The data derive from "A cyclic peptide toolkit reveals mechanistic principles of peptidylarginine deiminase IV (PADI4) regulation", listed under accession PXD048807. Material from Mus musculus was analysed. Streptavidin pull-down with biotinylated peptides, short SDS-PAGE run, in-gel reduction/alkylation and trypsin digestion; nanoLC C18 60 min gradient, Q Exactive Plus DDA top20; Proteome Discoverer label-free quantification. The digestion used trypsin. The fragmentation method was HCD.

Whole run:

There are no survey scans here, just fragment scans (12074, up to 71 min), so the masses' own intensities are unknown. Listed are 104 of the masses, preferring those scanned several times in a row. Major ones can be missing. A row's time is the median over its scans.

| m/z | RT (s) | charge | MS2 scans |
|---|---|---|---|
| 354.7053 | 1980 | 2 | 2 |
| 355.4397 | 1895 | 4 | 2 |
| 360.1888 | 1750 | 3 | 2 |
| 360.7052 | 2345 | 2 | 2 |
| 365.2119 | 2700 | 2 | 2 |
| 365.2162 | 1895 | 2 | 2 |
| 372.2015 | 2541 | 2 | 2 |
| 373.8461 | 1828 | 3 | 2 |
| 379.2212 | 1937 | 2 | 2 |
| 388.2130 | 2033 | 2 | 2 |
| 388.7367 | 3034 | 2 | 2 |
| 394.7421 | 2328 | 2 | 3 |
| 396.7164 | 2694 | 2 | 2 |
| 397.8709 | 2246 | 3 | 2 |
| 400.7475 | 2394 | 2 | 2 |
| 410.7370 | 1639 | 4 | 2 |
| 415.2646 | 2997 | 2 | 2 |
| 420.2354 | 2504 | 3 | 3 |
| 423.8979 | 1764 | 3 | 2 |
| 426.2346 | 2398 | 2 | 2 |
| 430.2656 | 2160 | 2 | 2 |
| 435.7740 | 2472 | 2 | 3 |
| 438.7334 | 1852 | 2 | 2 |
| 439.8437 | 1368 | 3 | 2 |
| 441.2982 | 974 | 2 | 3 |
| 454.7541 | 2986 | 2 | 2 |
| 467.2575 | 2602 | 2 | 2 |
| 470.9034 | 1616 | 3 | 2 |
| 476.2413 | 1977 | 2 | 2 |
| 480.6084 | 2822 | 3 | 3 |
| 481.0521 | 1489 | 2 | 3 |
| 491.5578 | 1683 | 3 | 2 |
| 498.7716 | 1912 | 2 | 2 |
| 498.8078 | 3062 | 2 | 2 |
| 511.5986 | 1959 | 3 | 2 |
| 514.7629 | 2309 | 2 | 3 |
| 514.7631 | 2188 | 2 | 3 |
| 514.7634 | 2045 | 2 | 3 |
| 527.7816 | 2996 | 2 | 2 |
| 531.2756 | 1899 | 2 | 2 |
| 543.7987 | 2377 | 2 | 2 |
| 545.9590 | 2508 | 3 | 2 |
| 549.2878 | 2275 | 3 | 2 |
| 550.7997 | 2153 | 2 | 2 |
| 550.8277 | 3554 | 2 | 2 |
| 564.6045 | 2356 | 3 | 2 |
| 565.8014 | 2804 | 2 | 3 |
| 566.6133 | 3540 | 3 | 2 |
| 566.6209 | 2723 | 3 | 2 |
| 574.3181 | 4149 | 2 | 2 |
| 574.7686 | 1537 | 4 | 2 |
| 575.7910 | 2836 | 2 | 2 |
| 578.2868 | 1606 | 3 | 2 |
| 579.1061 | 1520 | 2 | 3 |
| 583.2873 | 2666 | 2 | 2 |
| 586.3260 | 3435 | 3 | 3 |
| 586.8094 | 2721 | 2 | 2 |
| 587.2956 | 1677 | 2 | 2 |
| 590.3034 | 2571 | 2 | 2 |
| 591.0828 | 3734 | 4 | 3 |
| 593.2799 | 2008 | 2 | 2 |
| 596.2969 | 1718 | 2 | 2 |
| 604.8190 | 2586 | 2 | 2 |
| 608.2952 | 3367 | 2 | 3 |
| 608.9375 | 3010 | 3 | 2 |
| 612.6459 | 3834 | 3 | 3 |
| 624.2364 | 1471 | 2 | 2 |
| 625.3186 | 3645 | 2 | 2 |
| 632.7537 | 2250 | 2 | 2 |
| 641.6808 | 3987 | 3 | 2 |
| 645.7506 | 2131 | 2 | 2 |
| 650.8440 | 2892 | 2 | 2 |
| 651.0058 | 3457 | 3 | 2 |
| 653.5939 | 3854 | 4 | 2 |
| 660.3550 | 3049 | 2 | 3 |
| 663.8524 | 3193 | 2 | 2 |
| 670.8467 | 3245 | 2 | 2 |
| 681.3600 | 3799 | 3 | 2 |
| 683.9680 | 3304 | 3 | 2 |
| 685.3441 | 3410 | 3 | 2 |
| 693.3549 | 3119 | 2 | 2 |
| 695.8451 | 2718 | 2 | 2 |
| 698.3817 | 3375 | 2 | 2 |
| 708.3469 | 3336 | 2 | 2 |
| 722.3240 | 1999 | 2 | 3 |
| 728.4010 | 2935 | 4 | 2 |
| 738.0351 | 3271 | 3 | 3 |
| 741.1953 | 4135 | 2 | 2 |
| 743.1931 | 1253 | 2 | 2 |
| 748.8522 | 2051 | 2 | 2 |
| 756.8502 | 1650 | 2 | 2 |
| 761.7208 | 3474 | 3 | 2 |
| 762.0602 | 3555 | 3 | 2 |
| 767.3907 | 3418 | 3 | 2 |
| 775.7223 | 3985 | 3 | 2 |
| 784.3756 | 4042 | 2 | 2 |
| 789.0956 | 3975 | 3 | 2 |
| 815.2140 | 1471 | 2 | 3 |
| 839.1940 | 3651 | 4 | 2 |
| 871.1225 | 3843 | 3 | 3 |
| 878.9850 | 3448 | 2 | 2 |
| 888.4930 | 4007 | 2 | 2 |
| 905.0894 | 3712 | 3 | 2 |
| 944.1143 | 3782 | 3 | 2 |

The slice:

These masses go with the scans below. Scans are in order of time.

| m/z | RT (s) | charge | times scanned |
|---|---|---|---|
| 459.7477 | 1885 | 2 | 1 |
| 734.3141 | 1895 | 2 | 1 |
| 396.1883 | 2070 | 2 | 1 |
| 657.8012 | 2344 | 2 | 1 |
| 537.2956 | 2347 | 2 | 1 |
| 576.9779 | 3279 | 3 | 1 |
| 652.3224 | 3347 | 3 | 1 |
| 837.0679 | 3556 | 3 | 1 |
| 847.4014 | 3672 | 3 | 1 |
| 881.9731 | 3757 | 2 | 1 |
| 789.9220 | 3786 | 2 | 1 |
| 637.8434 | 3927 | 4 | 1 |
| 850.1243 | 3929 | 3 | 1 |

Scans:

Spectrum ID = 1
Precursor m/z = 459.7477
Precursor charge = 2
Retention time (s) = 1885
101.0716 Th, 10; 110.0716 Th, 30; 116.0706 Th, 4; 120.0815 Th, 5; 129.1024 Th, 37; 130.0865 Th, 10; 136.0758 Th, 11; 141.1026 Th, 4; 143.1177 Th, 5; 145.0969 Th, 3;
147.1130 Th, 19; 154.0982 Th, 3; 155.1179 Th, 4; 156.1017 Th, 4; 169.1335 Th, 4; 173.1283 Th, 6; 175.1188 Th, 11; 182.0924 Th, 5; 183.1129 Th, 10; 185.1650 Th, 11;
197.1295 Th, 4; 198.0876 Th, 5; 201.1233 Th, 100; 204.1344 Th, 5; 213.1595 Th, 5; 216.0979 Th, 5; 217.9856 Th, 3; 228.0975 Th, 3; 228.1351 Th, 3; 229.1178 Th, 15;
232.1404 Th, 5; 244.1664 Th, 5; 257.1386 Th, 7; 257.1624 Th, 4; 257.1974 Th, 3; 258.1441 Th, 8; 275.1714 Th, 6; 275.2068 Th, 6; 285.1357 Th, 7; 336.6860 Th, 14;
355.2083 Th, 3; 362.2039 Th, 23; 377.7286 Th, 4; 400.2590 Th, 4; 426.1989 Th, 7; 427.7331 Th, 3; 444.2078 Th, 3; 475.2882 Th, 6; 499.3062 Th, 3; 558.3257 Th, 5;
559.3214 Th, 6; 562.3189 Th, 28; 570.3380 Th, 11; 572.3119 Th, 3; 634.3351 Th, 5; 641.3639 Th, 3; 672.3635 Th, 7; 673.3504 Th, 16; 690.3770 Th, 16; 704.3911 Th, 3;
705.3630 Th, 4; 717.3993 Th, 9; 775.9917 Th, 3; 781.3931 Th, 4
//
Interpretation: DLQSISQK
Confidence in the match: firm
Explained peaks: 101.0716 (immonium Q); 129.1024 (y1-H2O); 130.0865 (y1-NH3); 147.1130 (y1); 198.0876 (int QS-H2O); 201.1233 (a2); 216.0979 (int QS); 229.1178 (b2); 257.1624 (y2-H2O); 258.1441 (y2-NH3); 275.1714 (y2); 336.6860 (y6-H2O^2); 362.2039 (y3); 426.1989 (b4-H2O); 444.2078 (b4); 475.2882 (y4); 562.3189 (y5); 672.3635 (y6-H2O); 673.3504 (y6-NH3); 690.3770 (y6)

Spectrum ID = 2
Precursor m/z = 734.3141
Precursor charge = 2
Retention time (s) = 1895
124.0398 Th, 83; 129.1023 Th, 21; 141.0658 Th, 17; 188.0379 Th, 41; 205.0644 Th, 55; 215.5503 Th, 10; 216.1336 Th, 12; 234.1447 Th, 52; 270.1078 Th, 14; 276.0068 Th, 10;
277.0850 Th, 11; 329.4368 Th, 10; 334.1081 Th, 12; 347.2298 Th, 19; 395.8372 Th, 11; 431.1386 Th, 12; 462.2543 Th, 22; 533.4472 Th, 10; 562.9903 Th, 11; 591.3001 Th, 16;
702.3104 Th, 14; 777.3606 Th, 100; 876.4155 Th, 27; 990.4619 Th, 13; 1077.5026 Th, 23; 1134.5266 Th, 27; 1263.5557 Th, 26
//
Interpretation: GM[+15.9949]EGSNVGEEDISK
Confidence in the match: firm
Explained peaks: 129.1023 (y1-H2O); 141.0658 (b2-CH4SO); 205.0644 (b2); 216.1336 (y2-H2O); 234.1447 (y2); 270.1078 (b3-CH4SO); 277.0850 (int M[+15.9949]E); 334.1081 (b3); 347.2298 (y3); 431.1386 (int GEED); 462.2543 (y4); 591.3001 (y5); 777.3606 (y7); 876.4155 (y8); 990.4619 (y9); 1077.5026 (y10); 1134.5266 (y11); 1263.5557 (y12)

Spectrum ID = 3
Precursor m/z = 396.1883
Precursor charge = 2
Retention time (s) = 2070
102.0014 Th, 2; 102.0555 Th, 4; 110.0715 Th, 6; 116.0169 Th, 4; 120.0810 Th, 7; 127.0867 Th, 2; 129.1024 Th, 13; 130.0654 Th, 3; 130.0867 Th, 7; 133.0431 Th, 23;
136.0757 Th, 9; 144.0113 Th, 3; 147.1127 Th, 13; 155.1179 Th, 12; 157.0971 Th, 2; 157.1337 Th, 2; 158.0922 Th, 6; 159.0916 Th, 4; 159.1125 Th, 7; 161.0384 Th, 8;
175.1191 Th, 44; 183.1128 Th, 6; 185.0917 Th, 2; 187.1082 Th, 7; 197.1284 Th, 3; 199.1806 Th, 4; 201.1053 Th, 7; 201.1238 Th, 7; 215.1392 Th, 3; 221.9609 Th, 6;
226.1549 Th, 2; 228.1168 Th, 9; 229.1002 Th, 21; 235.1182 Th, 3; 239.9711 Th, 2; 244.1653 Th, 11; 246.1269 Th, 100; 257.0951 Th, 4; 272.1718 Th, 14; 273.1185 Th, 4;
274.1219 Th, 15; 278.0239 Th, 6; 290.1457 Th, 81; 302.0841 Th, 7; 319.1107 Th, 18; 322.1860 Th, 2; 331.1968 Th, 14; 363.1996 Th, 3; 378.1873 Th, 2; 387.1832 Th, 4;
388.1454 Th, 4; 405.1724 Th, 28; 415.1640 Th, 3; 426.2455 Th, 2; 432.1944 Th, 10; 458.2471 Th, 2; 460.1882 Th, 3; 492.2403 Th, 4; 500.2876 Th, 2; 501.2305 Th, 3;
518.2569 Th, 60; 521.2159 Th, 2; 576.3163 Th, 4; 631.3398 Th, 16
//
Interpretation: C[+57.0215]IEGGQK
Confidence in the match: good
Explained peaks: 102.0555 (immonium E); 129.1024 (y1-H2O); 130.0867 (y1-NH3); 133.0431 (a1); 147.1127 (y1); 246.1269 (a2); 274.1219 (b2); 387.1832 (precursor-H2O^2); 432.1944 (a4); 460.1882 (b4); 501.2305 (y5-NH3); 518.2569 (y5); 631.3398 (y6)

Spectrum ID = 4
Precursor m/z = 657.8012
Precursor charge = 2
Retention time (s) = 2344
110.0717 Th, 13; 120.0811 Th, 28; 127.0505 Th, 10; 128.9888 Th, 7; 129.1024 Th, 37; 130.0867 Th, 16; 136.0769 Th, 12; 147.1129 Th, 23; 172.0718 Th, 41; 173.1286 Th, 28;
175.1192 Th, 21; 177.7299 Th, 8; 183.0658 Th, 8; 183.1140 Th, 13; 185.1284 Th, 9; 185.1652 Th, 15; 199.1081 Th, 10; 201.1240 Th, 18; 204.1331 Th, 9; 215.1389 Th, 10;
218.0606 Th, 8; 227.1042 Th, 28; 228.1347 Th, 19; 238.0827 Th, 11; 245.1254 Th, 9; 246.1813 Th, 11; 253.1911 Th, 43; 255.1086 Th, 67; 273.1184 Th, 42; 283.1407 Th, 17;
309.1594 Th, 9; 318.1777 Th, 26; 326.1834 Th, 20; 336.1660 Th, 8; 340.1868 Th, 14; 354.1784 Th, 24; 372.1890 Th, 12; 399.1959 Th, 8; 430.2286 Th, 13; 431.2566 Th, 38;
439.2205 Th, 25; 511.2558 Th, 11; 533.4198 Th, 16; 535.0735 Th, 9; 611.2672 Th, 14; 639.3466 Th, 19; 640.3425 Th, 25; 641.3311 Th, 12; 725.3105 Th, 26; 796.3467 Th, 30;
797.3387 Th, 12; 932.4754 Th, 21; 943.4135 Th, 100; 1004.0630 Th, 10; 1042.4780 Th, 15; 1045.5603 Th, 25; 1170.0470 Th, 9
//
Interpretation: GNTVFANGDYEK
Confidence in the match: firm
Explained peaks: 120.0811 (immonium F); 129.1024 (y1-H2O); 130.0867 (y1-NH3); 136.0769 (immonium Y); 147.1129 (y1); 172.0718 (b2); 173.1286 (int TV-CO); 183.1140 (int TV-H2O); 201.1240 (int TV); 245.1254 (a3); 255.1086 (b3-H2O); 273.1184 (b3); 354.1784 (b4-H2O); 372.1890 (b4); 439.2205 (y3); 611.2672 (y5); 725.3105 (y6); 796.3467 (y7); 943.4135 (y8); 1042.4780 (y9)

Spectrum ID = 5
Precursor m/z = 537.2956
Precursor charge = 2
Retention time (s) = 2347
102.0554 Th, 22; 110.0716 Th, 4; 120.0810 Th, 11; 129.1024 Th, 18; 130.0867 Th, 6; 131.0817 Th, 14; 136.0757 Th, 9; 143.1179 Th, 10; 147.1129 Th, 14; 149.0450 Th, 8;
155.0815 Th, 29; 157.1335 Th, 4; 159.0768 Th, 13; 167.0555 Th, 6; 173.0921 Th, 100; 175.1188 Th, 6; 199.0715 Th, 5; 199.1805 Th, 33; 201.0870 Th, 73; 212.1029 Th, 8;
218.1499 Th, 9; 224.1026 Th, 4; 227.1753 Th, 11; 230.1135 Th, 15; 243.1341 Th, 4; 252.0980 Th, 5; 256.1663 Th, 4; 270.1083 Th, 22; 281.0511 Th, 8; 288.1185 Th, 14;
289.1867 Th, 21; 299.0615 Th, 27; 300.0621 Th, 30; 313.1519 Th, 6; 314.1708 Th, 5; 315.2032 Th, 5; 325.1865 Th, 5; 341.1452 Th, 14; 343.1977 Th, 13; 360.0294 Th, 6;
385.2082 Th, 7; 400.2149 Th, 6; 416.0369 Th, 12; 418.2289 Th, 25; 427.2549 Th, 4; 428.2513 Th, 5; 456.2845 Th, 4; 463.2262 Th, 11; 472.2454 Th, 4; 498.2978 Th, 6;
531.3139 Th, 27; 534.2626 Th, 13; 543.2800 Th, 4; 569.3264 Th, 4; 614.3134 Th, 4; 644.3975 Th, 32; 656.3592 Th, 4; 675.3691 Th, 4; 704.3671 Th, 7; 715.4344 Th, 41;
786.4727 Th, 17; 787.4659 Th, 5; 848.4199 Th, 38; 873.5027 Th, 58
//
Interpretation: AESAALIEAAK
Confidence in the match: firm
Explained peaks: 102.0554 (immonium E); 129.1024 (y1-H2O); 130.0867 (y1-NH3); 131.0817 (int SA-CO); 147.1129 (y1); 159.0768 (int SA); 173.0921 (a2); 199.1805 (int LI-CO); 201.0870 (b2); 212.1029 (int SAA-H2O); 218.1499 (y2); 227.1753 (int LI); 230.1135 (int SAA); 243.1341 (int IE); 256.1663 (int AAL); 270.1083 (b3-H2O); 288.1185 (b3); 289.1867 (y3); 314.1708 (int IEA); 341.1452 (b4-H2O); 343.1977 (int SAAL); 385.2082 (int IEAA); 400.2149 (y4-H2O); 418.2289 (y4); 427.2549 (int ALIE); 428.2513 (y9-H2O^2); 531.3139 (y5); 543.2800 (b6); 644.3975 (y6); 656.3592 (b7); 715.4344 (y7); 786.4727 (y8); 873.5027 (y9)

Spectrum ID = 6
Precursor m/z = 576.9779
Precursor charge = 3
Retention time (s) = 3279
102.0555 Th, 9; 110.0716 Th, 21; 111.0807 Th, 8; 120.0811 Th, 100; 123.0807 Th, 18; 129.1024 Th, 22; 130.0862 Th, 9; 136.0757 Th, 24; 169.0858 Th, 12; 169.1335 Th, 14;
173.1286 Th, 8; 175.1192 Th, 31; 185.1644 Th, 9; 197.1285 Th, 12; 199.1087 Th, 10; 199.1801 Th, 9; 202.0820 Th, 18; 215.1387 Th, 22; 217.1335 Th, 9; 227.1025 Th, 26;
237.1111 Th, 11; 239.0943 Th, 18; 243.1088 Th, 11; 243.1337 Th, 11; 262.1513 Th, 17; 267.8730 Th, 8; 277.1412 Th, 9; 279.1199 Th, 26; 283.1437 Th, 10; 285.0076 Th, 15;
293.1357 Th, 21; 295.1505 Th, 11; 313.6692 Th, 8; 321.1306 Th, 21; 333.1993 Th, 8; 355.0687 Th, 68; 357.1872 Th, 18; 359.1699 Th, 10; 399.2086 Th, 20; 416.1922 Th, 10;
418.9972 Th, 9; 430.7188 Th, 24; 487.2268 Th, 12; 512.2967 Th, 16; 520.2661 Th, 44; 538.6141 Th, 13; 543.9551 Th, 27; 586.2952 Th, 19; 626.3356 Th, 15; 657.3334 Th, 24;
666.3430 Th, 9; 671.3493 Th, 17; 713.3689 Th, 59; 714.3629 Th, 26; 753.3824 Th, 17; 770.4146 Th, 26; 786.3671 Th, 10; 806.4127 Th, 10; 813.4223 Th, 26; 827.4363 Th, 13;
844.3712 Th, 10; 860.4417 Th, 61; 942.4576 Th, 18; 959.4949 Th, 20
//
Interpretation: VPFNQALVFSNLHSR
Confidence in the match: firm
Explained peaks: 110.0716 (immonium H); 120.0811 (immonium F); 169.1335 (a2); 175.1192 (y1); 197.1285 (b2); 202.0820 (int SN); 243.1088 (int NQ); 262.1513 (y2); 313.6692 (y5^2); 357.1872 (y6^2); 359.1699 (int PFN); 399.2086 (y3); 430.7188 (y7^2); 487.2268 (int PFNQ); 512.2967 (y4); 543.9551 (y14^3); 586.2952 (b5); 626.3356 (y5); 657.3334 (b6); 671.3493 (int PFNQAL); 713.3689 (y6); 753.3824 (b7-NH3); 770.4146 (b7); 806.4127 (y14-H2O^2); 860.4417 (y7); 959.4949 (y8)

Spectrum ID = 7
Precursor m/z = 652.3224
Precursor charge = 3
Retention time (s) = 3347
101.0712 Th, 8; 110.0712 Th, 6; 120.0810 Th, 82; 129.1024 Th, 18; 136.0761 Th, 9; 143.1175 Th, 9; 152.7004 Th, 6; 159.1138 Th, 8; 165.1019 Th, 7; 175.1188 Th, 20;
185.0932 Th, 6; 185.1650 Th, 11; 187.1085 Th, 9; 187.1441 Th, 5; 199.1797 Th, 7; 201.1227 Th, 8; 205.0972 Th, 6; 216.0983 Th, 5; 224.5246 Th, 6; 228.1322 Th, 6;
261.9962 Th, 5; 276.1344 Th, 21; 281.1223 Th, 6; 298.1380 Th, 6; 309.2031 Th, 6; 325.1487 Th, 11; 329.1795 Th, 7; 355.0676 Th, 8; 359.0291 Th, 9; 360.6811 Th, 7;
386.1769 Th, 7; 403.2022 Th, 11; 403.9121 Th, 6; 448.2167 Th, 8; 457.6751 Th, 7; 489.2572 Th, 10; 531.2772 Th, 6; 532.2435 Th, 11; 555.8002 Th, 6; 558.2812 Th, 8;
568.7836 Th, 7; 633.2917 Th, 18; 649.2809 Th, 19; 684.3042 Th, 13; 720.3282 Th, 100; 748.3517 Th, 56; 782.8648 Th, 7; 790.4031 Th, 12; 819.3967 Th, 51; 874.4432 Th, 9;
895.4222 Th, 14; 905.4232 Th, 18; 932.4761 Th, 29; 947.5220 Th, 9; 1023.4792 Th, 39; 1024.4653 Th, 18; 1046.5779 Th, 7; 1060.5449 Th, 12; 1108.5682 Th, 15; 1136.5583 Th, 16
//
Interpretation: RGQFC[+57.0215]VFQLVSTENNR
Confidence in the match: firm
Explained peaks: 101.0712 (immonium Q); 120.0810 (immonium F); 159.1138 (int VS-CO); 175.1188 (y1); 187.1085 (int VS); 276.1344 (int QF); 325.1487 (b5^2); 386.1769 (y3-NH3); 403.2022 (y3); 448.2167 (b7^2); 489.2572 (b4); 532.2435 (y4); 568.7836 (b9^2); 633.2917 (y5); 649.2809 (b5); 720.3282 (y6); 748.3517 (b6); 819.3967 (y7); 895.4222 (b7); 932.4761 (y8); 1023.4792 (b8); 1060.5449 (y9); 1108.5682 (a9); 1136.5583 (b9)

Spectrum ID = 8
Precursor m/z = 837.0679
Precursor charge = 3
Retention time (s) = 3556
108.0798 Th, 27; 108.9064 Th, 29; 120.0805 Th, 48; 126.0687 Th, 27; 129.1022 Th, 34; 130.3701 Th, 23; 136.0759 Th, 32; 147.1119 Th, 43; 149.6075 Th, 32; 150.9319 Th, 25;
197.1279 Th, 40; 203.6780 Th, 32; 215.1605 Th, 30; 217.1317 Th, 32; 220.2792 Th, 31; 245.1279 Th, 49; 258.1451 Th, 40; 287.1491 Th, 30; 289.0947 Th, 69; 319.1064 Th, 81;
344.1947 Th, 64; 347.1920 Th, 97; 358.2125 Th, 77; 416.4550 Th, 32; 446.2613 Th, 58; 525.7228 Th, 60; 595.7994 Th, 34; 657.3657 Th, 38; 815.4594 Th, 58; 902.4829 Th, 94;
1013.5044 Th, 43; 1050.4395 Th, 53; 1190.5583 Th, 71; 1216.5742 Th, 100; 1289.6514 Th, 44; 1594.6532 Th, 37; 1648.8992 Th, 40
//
Interpretation: GNM[+15.9949]VTESSEVVAVC[+57.0215]QSLQQVAEK
Confidence in the match: good
Explained peaks: 129.1022 (y1-H2O); 147.1119 (y1); 258.1451 (y2-H2O); 319.1064 (b3); 347.1920 (y3); 446.2613 (y4); 595.7994 (y10^2); 815.4594 (y7); 902.4829 (y8); 1050.4395 (b10); 1289.6514 (y11)

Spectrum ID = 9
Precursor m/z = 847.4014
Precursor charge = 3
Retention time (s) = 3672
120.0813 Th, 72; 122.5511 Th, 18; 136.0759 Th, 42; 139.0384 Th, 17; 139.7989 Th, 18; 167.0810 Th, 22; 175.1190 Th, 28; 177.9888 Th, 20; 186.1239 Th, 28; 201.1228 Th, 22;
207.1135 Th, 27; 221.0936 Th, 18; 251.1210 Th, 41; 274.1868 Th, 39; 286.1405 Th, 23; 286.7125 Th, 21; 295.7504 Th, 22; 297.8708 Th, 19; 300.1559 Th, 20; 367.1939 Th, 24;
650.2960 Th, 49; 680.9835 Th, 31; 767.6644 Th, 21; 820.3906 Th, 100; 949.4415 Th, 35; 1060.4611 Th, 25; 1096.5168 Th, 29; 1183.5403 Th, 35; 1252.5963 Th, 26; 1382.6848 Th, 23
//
Interpretation: GDIM[+15.9949]ITHFEPSISFEGLC[+57.0215]SEVR
Confidence in the match: good
Explained peaks: 120.0813 (immonium F); 175.1190 (y1); 201.1228 (int SI); 274.1868 (y2); 286.1405 (b3); 300.1559 (int EGL); 650.2960 (y5); 820.3906 (y7); 949.4415 (y8); 1060.4611 (b9); 1096.5168 (y9); 1183.5403 (y10)

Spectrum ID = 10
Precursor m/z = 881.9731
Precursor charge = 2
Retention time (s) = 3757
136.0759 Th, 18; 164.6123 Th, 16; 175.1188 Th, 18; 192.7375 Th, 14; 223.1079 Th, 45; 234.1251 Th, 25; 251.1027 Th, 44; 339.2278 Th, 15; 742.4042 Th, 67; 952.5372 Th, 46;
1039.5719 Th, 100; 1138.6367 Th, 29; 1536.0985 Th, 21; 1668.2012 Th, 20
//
Interpretation: SYLNFVSPLPDVVGQK
Confidence in the match: good
Explained peaks: 136.0759 (immonium Y); 223.1079 (a2); 251.1027 (b2); 742.4042 (y7); 952.5372 (y9); 1039.5719 (y10); 1138.6367 (y11)

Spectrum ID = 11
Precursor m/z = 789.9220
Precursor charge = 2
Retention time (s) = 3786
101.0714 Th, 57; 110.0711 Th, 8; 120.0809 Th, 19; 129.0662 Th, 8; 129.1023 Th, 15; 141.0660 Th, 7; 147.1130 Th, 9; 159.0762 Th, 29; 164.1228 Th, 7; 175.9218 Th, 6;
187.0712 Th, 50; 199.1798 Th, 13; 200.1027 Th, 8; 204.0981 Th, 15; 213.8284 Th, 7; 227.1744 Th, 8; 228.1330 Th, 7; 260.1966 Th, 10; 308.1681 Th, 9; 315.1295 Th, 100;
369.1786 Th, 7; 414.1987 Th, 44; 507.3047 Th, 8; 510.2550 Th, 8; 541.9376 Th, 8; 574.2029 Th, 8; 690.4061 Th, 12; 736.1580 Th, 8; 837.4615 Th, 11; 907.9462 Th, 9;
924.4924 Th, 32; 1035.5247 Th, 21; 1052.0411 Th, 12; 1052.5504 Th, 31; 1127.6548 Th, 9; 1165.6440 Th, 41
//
Interpretation: DAQVLQSFSETLLK
Confidence in the match: firm
Explained peaks: 101.0714 (immonium Q); 120.0809 (immonium F); 129.1023 (y1-H2O); 147.1130 (y1); 159.0762 (a2); 187.0712 (b2); 199.1798 (int LL-CO); 200.1027 (int AQ); 227.1744 (int LL); 228.1330 (int QV); 260.1966 (y2); 315.1295 (b3); 414.1987 (b4); 510.2550 (b5-NH3); 690.4061 (y6); 837.4615 (y7); 924.4924 (y8); 1035.5247 (y9-NH3); 1052.5504 (y9); 1165.6440 (y10)

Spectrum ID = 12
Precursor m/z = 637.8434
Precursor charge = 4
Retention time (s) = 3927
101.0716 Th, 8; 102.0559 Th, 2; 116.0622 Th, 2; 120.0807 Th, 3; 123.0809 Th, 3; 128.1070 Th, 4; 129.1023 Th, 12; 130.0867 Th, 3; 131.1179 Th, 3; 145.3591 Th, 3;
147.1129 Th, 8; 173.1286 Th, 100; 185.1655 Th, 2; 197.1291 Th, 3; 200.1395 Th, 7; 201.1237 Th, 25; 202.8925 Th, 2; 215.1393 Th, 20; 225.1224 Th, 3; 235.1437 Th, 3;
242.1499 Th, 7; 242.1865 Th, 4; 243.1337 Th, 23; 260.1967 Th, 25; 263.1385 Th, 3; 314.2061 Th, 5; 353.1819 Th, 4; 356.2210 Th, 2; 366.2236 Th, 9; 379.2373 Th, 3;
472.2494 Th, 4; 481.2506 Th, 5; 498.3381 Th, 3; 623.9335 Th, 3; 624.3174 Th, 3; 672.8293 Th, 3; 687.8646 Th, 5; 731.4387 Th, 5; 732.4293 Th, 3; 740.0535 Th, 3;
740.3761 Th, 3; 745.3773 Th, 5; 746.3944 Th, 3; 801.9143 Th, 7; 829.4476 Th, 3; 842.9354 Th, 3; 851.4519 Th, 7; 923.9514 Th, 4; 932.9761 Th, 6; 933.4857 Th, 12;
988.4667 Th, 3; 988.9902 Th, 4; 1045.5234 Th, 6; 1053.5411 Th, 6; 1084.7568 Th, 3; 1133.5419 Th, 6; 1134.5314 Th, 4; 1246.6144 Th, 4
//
Interpretation: TVLELQYVLDKLGDDDVRTDLK
Confidence in the match: firm
Explained peaks: 101.0716 (immonium Q); 102.0559 (immonium E); 129.1023 (y1-H2O); 130.0867 (y1-NH3); 147.1129 (y1); 173.1286 (a2); 201.1237 (b2); 215.1393 (int LE-CO); 225.1224 (int LE-H2O); 235.1437 (int YV-CO); 242.1499 (int LQ); 242.1865 (y2-H2O); 243.1337 (int LE); 260.1967 (y2); 263.1385 (int YV); 314.2061 (b3); 366.2236 (y6^2); 472.2494 (y8-H2O^2); 481.2506 (y8^2); 687.8646 (y12^2); 731.4387 (y6); 745.3773 (y13^2); 801.9143 (y14^2); 829.4476 (b7-H2O); 842.9354 (b15-H2O^2); 851.4519 (y15^2); 932.9761 (y16^2); 933.4857 (y16^2 13C); 1133.5419 (y10); 1246.6144 (y11)

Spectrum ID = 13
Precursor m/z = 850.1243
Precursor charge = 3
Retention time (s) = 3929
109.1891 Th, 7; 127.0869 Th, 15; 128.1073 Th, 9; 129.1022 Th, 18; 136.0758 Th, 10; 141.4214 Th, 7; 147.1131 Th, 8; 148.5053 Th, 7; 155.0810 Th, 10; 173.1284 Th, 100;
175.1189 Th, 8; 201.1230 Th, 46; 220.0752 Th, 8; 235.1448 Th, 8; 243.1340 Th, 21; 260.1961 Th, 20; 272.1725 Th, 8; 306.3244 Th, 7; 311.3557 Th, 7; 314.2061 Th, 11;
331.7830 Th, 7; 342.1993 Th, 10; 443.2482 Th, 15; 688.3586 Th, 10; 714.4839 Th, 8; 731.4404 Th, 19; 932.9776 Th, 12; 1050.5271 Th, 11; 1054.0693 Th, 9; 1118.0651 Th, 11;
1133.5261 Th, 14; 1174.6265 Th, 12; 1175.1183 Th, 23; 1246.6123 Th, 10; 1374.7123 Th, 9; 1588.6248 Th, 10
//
The same neutral mass as scan 12, in a different charge state and at about the same time. The peaks in common include that scan's b2, b3, y1, y2, y6, y10, y11 and y16^2.
Interpretation: TVLELQYVLDKLGDDDVRTDLK
Confidence in the match: good
Explained peaks: 129.1022 (y1-H2O); 136.0758 (immonium Y); 147.1131 (y1); 173.1284 (a2); 201.1230 (b2); 243.1340 (int LE); 260.1961 (y2); 314.2061 (b3); 342.1993 (int VLE); 443.2482 (b4); 731.4404 (y6); 932.9776 (y16^2); 1118.0651 (y19^2); 1133.5261 (y10); 1174.6265 (b10); 1246.6123 (y11); 1374.7123 (y12)

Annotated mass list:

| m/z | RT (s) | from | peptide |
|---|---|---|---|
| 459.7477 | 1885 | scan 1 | DLQSISQK |
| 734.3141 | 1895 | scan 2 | GM[+15.9949]EGSNVGEEDISK |
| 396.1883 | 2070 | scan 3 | C[+57.0215]IEGGQK |
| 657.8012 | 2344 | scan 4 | GNTVFANGDYEK |
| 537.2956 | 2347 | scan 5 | AESAALIEAAK |
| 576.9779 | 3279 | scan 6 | VPFNQALVFSNLHSR |
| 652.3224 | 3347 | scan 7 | RGQFC[+57.0215]VFQLVSTENNR |
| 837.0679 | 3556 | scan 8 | GNM[+15.9949]VTESSEVVAVC[+57.0215]QSLQQVAEK |
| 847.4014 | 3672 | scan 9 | GDIM[+15.9949]ITHFEPSISFEGLC[+57.0215]SEVR |
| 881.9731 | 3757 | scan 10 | SYLNFVSPLPDVVGQK |
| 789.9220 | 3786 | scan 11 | DAQVLQSFSETLLK |
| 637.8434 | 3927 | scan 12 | TVLELQYVLDKLGDDDVRTDLK |
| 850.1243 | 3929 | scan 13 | TVLELQYVLDKLGDDDVRTDLK |